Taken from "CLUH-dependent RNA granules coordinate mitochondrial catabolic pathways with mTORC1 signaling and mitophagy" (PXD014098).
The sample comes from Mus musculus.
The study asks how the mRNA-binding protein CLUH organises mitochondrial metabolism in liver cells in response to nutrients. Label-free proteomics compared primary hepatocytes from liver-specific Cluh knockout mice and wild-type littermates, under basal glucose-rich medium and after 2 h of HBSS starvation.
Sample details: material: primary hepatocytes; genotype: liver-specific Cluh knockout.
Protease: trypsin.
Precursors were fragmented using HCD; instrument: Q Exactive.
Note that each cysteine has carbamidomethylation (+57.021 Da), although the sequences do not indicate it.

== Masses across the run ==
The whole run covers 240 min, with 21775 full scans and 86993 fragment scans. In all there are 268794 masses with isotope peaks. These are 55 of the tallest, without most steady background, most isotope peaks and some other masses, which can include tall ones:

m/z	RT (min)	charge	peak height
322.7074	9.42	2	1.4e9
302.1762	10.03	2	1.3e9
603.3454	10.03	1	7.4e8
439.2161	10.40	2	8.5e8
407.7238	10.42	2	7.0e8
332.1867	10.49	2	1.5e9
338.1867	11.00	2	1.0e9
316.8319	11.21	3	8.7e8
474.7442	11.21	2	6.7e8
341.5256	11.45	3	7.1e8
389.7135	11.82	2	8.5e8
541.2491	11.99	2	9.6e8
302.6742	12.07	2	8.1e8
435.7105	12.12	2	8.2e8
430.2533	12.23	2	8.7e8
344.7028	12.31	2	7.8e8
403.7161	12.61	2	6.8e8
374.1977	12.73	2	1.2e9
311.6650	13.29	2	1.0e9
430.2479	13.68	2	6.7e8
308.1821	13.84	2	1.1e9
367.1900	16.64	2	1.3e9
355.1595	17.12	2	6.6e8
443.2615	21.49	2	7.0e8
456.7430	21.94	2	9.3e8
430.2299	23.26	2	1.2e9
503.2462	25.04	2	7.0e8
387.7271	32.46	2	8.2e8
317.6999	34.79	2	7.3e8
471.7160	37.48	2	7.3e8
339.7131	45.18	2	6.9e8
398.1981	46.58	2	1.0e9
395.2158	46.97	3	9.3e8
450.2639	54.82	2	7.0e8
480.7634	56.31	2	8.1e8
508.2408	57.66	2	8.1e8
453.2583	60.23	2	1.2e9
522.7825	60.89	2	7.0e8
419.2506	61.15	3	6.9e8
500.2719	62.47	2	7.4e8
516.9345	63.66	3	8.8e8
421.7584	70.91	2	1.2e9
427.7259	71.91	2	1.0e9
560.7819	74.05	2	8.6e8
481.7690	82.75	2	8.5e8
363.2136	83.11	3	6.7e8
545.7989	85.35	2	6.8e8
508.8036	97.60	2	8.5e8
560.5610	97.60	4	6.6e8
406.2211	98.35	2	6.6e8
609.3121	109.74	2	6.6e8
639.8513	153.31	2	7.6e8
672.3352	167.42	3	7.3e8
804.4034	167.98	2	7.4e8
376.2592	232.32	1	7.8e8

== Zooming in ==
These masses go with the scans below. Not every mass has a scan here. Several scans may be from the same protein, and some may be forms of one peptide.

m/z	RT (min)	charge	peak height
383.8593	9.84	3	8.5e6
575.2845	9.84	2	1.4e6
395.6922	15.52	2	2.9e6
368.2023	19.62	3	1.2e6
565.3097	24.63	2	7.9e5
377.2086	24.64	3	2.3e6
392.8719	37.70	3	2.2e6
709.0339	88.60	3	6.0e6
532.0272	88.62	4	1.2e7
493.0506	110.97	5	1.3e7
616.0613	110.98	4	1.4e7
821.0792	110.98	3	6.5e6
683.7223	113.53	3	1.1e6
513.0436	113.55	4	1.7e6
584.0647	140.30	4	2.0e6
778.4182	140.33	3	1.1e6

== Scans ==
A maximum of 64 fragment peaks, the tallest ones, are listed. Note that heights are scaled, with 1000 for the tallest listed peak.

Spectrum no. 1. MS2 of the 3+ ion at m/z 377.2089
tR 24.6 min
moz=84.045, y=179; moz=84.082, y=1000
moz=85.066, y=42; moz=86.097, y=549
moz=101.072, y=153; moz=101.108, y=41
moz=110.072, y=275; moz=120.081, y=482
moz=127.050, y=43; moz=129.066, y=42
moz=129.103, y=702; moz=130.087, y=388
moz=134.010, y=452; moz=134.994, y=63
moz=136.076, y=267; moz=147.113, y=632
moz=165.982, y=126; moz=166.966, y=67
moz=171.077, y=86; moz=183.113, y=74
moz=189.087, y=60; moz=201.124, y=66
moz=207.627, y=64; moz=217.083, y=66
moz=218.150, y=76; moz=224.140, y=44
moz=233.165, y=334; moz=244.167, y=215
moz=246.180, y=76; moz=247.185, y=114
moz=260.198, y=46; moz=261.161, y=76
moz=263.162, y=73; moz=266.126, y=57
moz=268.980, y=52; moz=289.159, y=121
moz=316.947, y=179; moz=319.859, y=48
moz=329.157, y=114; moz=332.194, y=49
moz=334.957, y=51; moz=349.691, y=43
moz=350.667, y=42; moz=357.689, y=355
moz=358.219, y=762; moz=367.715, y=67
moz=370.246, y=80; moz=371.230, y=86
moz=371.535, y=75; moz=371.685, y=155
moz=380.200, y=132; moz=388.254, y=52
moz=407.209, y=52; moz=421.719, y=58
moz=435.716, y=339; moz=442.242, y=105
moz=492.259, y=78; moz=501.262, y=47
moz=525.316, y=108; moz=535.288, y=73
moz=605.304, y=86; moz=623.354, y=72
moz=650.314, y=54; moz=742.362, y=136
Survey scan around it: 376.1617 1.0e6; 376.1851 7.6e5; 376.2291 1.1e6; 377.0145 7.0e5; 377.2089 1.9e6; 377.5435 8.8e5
Putative peptide: GDRIYHQLK
Estimated probability: 0.99
From: Valine--tRNA ligase (Vars1, Q9Z1Q9)
Fragment matches: 147.113 = y1, 260.198 = y2, 388.254 = y3, 525.316 = y4, 263.162 = y4^2, 319.859 = y7^3, 329.157 = b3, 442.242 = b4, 605.304 = b5, 742.362 = b6, 371.685 = b6^2, 435.716 = b7^2, 492.259 = b8^2, 129.103 = y1-18, 130.087 = y1-17, 370.246 = y3-18, 371.230 = y3-17, 371.535 = prec-17^3, 84.045 = imm. Q-17, 84.082 = imm. K-17, 86.097 = imm. L/I, 101.072 = imm. Q, 101.108 = imm. K, 110.072 = imm. H, 136.076 = imm. Y

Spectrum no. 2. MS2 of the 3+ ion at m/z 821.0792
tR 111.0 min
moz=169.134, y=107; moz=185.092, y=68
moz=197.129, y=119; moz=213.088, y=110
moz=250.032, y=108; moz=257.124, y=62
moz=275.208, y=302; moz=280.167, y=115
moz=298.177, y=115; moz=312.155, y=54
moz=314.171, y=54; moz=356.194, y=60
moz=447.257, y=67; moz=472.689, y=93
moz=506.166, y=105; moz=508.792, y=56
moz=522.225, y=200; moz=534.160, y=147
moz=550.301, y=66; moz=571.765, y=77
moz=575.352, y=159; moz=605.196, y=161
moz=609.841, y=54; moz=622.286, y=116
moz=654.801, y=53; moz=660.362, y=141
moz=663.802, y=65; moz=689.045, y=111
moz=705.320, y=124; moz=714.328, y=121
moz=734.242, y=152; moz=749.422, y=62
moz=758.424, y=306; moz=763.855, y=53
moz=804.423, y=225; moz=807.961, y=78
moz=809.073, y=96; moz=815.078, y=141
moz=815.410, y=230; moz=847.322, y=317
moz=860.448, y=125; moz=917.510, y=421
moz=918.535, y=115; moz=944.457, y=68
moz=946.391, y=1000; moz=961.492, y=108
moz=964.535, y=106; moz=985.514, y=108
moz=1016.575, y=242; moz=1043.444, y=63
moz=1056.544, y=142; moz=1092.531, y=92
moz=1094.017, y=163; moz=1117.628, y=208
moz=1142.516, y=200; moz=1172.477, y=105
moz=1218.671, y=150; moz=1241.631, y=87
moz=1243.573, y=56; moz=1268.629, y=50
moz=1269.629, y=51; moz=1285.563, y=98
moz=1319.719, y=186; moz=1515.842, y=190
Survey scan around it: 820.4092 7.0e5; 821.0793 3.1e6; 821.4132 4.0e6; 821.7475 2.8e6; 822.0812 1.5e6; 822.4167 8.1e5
Putative peptide: LIQRGSNTDAPDVMTGNCLLQR at M+2
Estimated probability: 0.90
From: Rabankyrin-5 (Ankfy1, Q810B6)
Fragment matches: 860.448 = y7, 961.492 = y8, 1092.531 = y9, 985.514 = b9, 1056.544 = b10, 1268.629 = b12, 944.457 = y8-17, 1269.629 = b12 isotope

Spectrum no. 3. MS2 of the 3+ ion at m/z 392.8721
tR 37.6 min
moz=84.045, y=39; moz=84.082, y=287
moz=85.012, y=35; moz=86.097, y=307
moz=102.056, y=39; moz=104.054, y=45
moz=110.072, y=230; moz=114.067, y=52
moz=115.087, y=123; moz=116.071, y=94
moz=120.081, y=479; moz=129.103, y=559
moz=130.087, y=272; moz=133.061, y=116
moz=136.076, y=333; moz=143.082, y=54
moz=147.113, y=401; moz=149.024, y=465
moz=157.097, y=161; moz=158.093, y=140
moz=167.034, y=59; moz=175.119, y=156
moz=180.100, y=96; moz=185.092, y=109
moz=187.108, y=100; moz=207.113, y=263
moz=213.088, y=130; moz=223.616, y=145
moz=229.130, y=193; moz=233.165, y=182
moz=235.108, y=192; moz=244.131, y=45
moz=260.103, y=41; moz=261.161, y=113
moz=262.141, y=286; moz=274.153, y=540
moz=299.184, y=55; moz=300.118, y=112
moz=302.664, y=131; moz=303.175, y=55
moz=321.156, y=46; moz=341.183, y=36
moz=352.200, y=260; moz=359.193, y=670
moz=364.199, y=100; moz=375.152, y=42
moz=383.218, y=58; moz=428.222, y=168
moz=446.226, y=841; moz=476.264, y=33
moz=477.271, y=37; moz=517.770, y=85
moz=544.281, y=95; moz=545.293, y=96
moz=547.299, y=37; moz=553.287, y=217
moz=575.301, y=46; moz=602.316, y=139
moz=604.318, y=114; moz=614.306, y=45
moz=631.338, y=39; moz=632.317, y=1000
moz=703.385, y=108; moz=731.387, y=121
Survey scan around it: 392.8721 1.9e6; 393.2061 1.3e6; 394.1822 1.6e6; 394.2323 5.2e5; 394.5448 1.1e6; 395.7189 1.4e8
Putative peptide: AAREFGVSPDK
Estimated probability: 0.99
From: Valine--tRNA ligase (Vars1, Q9Z1Q9)
Fragment matches: 147.113 = y1, 262.141 = y2, 359.193 = y3, 180.100 = y3^2, 446.226 = y4, 223.616 = y4^2, 545.293 = y5, 602.316 = y6, 517.770 = y9^2, 553.287 = y10^2, 143.082 = b2, 299.184 = b3, 428.222 = b4, 575.301 = b5, 632.317 = b6, 731.387 = b7, 129.103 = y1-18, 130.087 = y1-17, 244.131 = y2-18, 341.183 = y3-18, 544.281 = y10-18^2, 614.306 = b6-18, 115.087 = a2, 547.299 = a5, 604.318 = a6, 157.097 = internal-GV, 185.092 = internal-SP, 187.108 = internal-VS, 213.088 = internal-PD, 300.118 = internal-SPD, 84.045 = imm. E-18, 84.082 = imm. K-17, 102.056 = imm. E, 120.081 = imm. F

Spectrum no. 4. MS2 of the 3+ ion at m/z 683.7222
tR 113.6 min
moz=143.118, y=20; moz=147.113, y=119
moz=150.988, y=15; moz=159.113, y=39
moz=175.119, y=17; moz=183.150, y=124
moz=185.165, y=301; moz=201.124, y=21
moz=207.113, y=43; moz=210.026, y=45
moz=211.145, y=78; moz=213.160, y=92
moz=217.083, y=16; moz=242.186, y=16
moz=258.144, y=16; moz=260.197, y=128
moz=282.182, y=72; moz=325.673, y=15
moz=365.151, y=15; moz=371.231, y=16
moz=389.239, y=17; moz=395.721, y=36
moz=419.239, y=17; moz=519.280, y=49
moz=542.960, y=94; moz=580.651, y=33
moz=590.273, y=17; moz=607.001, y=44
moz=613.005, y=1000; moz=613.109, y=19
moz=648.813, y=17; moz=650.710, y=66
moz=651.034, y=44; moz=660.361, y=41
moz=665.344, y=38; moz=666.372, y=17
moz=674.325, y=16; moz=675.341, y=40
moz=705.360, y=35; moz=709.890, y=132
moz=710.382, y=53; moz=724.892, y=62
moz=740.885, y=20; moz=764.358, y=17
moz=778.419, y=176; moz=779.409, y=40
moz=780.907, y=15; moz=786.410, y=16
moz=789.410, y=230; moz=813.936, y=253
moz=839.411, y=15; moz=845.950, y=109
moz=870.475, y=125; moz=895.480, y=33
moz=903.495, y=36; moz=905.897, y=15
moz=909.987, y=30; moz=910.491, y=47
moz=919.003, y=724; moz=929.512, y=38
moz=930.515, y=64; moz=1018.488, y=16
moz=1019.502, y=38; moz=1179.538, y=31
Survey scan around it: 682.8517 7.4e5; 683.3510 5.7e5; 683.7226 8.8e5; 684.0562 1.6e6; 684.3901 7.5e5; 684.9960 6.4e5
Putative peptide: VLPLAHSQRPVGLYEELK
Estimated probability: 0.99
From: Multiple inositol polyphosphate phosphatase 1 (Minpp1, Q9Z2L6)
Fragment matches: 147.113 = y1, 260.197 = y2, 389.239 = y3, 666.372 = y11^2, 709.890 = y12^2, 778.419 = y13^2, 813.936 = y14^2, 870.475 = y15^2, 580.651 = y15^3, 919.003 = y16^2, 613.005 = y16^3, 213.160 = b2, 895.480 = b16^2, 242.186 = y2-18, 371.231 = y3-18, 910.491 = y16-17^2, 185.165 = a2, 183.150 = internal-LP-28, 211.145 = internal-LP, 282.182 = internal-PLA, 419.239 = internal-PLAH

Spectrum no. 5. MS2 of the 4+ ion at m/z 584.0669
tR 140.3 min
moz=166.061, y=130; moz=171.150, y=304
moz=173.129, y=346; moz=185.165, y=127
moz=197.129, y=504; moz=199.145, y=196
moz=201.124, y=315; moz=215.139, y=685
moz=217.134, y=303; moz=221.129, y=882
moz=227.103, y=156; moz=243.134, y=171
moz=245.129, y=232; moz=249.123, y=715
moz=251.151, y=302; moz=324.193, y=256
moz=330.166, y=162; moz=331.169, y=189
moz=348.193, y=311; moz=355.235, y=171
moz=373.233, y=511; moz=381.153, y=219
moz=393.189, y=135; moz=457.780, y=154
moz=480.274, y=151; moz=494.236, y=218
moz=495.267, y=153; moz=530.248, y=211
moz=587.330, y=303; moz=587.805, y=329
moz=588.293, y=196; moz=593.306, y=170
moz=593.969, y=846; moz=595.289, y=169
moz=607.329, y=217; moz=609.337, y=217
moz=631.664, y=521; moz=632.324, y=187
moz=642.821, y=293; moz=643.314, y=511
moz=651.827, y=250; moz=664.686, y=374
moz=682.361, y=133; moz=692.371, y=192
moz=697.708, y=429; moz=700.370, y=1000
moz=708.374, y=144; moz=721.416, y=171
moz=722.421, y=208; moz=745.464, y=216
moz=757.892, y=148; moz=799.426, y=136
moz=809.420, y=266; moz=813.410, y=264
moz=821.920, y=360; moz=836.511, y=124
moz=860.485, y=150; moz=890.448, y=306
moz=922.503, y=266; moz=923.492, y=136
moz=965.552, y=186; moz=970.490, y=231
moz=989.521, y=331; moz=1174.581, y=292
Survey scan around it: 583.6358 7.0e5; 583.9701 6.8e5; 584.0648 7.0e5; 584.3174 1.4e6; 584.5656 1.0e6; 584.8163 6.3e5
Putative peptide: EIVVIHQDPEALEDIRSLEK
Estimated probability: 0.99
From: Isoleucine--tRNA ligase, cytoplasmic (Iars1, Q8BU30)
Fragment matches: 745.464 = y6, 373.233 = y6^2, 860.485 = y7, 989.521 = y8, 495.267 = y8^2, 587.330 = y10^2, 700.370 = y12^2, 757.892 = y13^2, 821.920 = y14^2, 890.448 = y15^2, 593.969 = y15^3, 631.664 = y16^3, 664.686 = y17^3, 697.708 = y18^3, 243.134 = b2, 813.410 = y14-17^2, 324.193 = b3-18, 215.139 = a2, 330.166 = internal-SLE, 381.153 = internal-HQD, 494.236 = internal-IHQD

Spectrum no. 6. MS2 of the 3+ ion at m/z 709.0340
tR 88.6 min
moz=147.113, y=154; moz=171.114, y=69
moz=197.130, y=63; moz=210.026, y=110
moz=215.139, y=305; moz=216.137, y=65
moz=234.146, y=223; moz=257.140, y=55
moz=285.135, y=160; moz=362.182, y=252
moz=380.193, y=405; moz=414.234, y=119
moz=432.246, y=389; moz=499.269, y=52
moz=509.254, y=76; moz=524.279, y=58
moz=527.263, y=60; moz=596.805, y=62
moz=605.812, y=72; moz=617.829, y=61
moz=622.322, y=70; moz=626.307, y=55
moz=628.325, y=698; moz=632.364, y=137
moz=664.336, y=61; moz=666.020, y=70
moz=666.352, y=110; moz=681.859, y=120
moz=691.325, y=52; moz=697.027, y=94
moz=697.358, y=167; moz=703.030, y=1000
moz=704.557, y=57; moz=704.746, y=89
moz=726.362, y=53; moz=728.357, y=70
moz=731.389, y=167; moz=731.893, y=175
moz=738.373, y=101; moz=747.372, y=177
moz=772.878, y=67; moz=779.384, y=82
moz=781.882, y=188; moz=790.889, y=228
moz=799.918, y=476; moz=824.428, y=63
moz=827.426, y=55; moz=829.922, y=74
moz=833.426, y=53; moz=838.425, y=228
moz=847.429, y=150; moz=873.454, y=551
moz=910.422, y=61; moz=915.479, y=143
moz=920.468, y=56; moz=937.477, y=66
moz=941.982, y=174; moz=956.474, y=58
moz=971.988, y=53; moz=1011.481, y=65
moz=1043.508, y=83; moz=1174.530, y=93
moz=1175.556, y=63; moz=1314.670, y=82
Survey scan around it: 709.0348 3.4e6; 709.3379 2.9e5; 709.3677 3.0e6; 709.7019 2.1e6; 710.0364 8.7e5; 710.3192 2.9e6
Putative peptide: EIHFHVQRYPADSLPTSK
Estimated probability: 0.99
From: Lysocardiolipin acyltransferase 1 (Lclat1, Q3UN02)
Fragment matches: 147.113 = y1, 234.146 = y2, 432.246 = y4, 632.364 = y6, 915.479 = y9, 617.829 = y11^2, 681.859 = y12^2, 731.389 = y13^2, 799.918 = y14^2, 873.454 = y15^2, 941.982 = y16^2, 628.325 = y16^3, 666.020 = y17^3, 380.193 = b3, 527.263 = b4, 524.279 = b8^2, 605.812 = b9^2, 747.372 = b12^2, 790.889 = b13^2, 847.429 = b14^2, 216.137 = y2-18, 414.234 = y4-18, 362.182 = b3-18, 509.254 = b4-18, 596.805 = b9-18^2, 738.373 = b12-18^2, 781.882 = b13-18^2, 838.425 = b14-18^2, 937.477 = b16-18^2, 215.139 = a2, 499.269 = a4, 703.030 = prec-18^3, 257.140 = internal-HF-28, 285.135 = internal-HF, 666.352 = y17^3 isotope, 731.893 = y13^2 isotope

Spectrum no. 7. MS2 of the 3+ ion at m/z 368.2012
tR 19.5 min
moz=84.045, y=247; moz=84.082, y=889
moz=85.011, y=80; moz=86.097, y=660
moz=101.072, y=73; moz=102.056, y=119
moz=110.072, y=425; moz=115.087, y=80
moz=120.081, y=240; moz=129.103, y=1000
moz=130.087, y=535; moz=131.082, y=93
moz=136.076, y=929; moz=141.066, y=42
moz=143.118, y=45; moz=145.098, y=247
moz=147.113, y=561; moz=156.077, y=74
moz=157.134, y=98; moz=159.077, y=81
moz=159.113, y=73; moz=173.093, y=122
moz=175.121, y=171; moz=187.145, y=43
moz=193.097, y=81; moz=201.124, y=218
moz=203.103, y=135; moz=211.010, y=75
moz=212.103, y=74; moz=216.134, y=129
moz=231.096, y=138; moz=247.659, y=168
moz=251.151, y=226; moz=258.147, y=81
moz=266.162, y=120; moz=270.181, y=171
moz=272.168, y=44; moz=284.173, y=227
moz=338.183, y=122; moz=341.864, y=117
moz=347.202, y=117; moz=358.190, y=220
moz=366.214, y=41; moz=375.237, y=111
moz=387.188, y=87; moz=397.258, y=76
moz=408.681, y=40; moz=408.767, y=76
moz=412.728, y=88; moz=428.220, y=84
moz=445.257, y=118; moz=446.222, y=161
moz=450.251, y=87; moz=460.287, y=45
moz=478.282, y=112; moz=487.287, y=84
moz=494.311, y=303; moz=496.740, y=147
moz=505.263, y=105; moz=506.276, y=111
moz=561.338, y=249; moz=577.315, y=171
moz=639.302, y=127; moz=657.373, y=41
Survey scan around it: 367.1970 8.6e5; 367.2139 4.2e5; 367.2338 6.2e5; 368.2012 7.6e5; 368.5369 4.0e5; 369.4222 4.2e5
Putative peptide: SKTEYPLHK
Estimated probability: 0.99
From: Rabankyrin-5 (Ankfy1, Q810B6)
Fragment matches: 147.113 = y1, 284.173 = y2, 397.258 = y3, 494.311 = y4, 247.659 = y4^2, 657.373 = y5, 216.134 = b2, 446.222 = b4, 129.103 = y1-18, 130.087 = y1-17, 266.162 = y2-18, 428.220 = b4-18, 84.045 = imm. E-18, 84.082 = imm. K-17, 86.097 = imm. L/I, 102.056 = imm. E, 110.072 = imm. H, 136.076 = imm. Y

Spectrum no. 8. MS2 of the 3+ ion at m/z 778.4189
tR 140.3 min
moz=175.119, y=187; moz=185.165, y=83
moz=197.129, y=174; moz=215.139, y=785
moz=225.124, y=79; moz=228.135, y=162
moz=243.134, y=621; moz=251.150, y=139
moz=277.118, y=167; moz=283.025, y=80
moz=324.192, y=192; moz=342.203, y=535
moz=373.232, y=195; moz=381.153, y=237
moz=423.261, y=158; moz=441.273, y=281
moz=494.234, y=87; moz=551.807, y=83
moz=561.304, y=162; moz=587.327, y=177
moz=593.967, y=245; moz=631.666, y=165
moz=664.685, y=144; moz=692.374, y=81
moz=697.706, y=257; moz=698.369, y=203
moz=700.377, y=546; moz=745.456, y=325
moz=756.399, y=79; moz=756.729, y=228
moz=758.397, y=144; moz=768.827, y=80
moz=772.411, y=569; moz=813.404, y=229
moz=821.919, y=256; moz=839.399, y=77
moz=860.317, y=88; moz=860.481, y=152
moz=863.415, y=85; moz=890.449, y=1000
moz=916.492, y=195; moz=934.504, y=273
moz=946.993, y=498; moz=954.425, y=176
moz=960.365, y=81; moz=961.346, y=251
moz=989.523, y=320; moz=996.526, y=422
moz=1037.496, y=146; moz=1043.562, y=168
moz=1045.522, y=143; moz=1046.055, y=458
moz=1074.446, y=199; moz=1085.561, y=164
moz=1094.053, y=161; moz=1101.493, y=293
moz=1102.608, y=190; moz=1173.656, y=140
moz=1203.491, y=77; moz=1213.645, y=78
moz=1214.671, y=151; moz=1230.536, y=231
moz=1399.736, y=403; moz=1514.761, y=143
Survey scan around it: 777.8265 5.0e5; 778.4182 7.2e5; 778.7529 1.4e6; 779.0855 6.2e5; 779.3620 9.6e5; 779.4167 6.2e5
The same neutral mass as scan 5, in a different charge state and at about the same time. Shared peaks include scan 5's y7, y8, y10^2, y12^2, y14^2, y15^2, y17^3 and y18^3.
Putative peptide: EIVVIHQDPEALEDIRSLEK
Estimated probability: 0.99
From: Isoleucine--tRNA ligase, cytoplasmic (Iars1, Q8BU30)
Fragment matches: 745.456 = y6, 373.232 = y6^2, 860.481 = y7, 989.523 = y8, 1102.608 = y9, 551.807 = y9^2, 1173.656 = y10, 587.327 = y10^2, 1399.736 = y12, 700.377 = y12^2, 1514.761 = y13, 821.919 = y14^2, 890.449 = y15^2, 946.993 = y16^2, 996.526 = y17^2, 664.685 = y17^3, 1046.055 = y18^2, 697.706 = y18^3, 243.134 = b2, 342.203 = b3, 441.273 = b4, 934.504 = b8, 1094.053 = b19^2, 813.404 = y14-17^2, 225.124 = b2-18, 324.192 = b3-18, 423.261 = b4-18, 916.492 = b8-18, 1085.561 = b19-17^2, 215.139 = a2, 772.411 = prec-18^3, 251.150 = internal-IH, 381.153 = internal-HQD, 494.234 = internal-IHQD
Looks chimeric with: VDIEFDYDGPLM[Oxidation]K [z=2] - 561.304 = y5, 839.399 = y7, 954.425 = y8, 1101.493 = y9, 1230.536 = y10

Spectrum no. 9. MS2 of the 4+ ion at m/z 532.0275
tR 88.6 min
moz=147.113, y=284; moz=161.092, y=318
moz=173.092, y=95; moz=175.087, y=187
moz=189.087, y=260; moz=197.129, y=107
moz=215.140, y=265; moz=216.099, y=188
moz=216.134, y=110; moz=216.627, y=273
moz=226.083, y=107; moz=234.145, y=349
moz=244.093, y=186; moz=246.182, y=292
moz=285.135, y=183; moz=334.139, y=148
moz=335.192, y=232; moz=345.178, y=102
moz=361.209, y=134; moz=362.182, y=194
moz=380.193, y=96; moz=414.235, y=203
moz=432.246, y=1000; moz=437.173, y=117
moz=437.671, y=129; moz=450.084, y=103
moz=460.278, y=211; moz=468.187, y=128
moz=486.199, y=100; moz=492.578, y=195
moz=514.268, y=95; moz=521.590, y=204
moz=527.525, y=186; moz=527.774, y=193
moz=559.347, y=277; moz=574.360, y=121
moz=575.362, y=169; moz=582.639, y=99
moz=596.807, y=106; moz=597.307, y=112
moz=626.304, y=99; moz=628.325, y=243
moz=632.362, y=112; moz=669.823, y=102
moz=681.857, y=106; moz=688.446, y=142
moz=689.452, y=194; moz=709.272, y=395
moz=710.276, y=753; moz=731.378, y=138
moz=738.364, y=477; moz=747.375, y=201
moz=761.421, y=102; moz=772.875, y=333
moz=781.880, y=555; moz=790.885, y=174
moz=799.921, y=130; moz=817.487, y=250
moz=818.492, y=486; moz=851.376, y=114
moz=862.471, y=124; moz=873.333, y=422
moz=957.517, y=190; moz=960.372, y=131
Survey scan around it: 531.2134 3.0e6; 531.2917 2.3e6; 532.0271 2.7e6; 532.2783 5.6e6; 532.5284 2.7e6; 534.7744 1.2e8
Same neutral mass as scan 6, at another charge and at about the same time. Shared peaks include that scan's b13^2, y1, y2, y4, y6, y12^2, y14^2 and y16^3.
Putative peptide: EIHFHVQRYPADSLPTSK
Estimated probability: 0.99
From: Lysocardiolipin acyltransferase 1 (Lclat1, Q3UN02)
Fragment matches: 147.113 = y1, 234.145 = y2, 335.192 = y3, 432.246 = y4, 216.627 = y4^2, 632.362 = y6, 681.857 = y12^2, 799.921 = y14^2, 582.639 = y15^3, 628.325 = y16^3, 380.193 = b3, 790.885 = b13^2, 216.134 = y2-18, 414.235 = y4-18, 362.182 = b3-18, 596.807 = b9-18^2, 738.364 = b12-18^2, 781.880 = b13-18^2, 215.140 = a2, 527.525 = prec-18^4, 527.774 = prec-17^4, 161.092 = internal-TS-28, 189.087 = internal-TS, 285.135 = internal-HF, 597.307 = b9-18^2 isotope

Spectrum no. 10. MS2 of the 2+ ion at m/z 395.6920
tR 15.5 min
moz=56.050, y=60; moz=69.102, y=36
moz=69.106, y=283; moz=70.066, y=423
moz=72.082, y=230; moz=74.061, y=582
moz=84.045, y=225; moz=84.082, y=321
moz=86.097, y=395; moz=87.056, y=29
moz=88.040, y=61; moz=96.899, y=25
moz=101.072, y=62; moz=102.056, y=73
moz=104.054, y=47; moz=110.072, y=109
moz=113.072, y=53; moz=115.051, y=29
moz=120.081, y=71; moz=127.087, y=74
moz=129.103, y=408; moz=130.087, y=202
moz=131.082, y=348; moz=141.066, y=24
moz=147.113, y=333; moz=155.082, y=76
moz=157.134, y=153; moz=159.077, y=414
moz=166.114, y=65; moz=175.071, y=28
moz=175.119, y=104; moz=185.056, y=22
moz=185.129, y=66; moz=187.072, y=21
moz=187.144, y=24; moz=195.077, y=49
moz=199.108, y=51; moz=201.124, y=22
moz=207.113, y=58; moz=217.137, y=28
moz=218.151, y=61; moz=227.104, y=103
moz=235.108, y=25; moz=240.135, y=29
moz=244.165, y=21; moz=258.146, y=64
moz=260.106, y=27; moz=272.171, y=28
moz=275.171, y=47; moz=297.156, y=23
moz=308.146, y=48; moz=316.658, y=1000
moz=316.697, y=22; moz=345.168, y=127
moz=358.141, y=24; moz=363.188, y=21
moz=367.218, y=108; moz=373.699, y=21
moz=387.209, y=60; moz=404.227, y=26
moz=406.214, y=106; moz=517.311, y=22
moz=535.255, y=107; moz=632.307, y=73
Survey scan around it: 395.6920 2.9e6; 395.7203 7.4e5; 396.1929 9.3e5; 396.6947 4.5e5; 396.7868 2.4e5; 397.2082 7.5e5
Putative peptide: TGPEMQK
Estimated probability: 0.99
From: Multiple inositol polyphosphate phosphatase 1 (Minpp1, Q9Z2L6)
Fragment matches: 147.113 = y1, 275.171 = y2, 406.214 = y3, 535.255 = y4, 632.307 = y5, 316.658 = y5^2, 345.168 = y6^2, 159.077 = b2, 129.103 = y1-18, 130.087 = y1-17, 258.146 = y2-17, 308.146 = y5-17^2, 141.066 = b2-18, 74.061 = a1, 131.082 = a2, 127.087 = internal-GP-28, 155.082 = internal-GP, 199.108 = internal-PE-28, 227.104 = internal-PE, 260.106 = internal-MQ, 358.141 = internal-PEM, 70.066 = imm. P, 84.045 = imm. E-18, 84.082 = imm. K-17, 101.072 = imm. Q, 102.056 = imm. E, 104.054 = imm. M

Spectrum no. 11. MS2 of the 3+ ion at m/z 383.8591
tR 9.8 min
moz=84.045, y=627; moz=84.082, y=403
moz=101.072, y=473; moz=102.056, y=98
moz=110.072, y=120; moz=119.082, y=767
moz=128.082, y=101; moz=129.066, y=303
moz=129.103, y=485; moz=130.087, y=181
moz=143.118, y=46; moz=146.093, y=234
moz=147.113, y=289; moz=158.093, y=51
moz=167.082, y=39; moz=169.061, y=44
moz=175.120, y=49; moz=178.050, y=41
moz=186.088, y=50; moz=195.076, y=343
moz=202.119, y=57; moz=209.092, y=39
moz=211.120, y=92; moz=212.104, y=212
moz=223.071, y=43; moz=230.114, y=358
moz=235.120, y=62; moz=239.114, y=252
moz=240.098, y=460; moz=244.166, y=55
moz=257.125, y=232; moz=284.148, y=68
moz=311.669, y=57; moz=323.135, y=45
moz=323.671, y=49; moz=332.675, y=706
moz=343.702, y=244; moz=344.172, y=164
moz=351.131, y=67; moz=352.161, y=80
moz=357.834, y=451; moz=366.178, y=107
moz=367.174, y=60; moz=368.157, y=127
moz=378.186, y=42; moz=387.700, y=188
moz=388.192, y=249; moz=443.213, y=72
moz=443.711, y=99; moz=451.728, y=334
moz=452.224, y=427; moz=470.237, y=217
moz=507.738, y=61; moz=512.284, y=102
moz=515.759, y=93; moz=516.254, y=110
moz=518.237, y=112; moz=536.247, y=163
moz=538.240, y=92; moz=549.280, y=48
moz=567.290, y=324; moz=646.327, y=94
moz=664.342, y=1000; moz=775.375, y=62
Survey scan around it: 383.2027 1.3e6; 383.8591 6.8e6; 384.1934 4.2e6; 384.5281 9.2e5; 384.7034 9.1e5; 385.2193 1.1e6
Putative peptide: TQQQPPHGEK
Estimated probability: 0.99
From: Valine--tRNA ligase (Vars1, Q9Z1Q9)
Fragment matches: 147.113 = y1, 470.237 = y4, 567.290 = y5, 284.148 = y5^2, 664.342 = y6, 332.675 = y6^2, 230.114 = b2, 129.103 = y1-18, 130.087 = y1-17, 452.224 = y4-18, 549.280 = y5-18, 646.327 = y6-18, 323.671 = y6-18^2, 775.375 = y7-17, 387.700 = y7-18^2, 388.192 = y7-17^2, 451.728 = y8-18^2, 515.759 = y9-18^2, 516.254 = y9-17^2, 212.104 = b2-18, 202.119 = a2, 378.186 = prec-17^3, 235.120 = internal-PH, 257.125 = internal-QQ, 518.237 = internal-PPHGE, 84.045 = imm. E-18, 84.082 = imm. K-17, 101.072 = imm. Q, 102.056 = imm. E, 110.072 = imm. H

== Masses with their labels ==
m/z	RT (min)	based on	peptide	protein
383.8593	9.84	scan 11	TQQQPPHGEK	Vars1
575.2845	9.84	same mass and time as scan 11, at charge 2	TQQQPPHGEK	Vars1
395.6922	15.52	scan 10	TGPEMQK	Minpp1
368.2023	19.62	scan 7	SKTEYPLHK	Ankfy1
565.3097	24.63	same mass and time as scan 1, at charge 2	GDRIYHQLK	Vars1
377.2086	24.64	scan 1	GDRIYHQLK	Vars1
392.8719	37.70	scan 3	AAREFGVSPDK	Vars1
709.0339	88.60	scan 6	EIHFHVQRYPADSLPTSK	Lclat1
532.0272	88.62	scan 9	EIHFHVQRYPADSLPTSK	Lclat1
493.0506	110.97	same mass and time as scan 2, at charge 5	LIQRGSNTDAPDVMTGNCLLQR at M+2	Ankfy1
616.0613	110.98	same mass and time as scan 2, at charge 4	LIQRGSNTDAPDVMTGNCLLQR at M+2	Ankfy1
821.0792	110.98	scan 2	LIQRGSNTDAPDVMTGNCLLQR at M+2	Ankfy1
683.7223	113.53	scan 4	VLPLAHSQRPVGLYEELK	Minpp1
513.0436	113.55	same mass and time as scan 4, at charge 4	VLPLAHSQRPVGLYEELK	Minpp1
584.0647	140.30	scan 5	EIVVIHQDPEALEDIRSLEK	Iars1
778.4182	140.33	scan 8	EIVVIHQDPEALEDIRSLEK	Iars1

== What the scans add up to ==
- Scans 1, 3 and 11: 3 peptides of Valine--tRNA ligase (Vars1, Q9Z1Q9). These scans cover residues 253-262, 423-431 and 766-776 of its 1263 residues.
- Scans 2 and 7: 2 peptides of Rabankyrin-5 (Ankfy1, Q810B6). These scans cover residues 216-224 and 443-464 of its 1169 residues.
- Scans 4 and 10: 2 peptides of Multiple inositol polyphosphate phosphatase 1 (Minpp1, Q9Z2L6). These scans cover residues 248-254 and 436-453 of its 481 residues.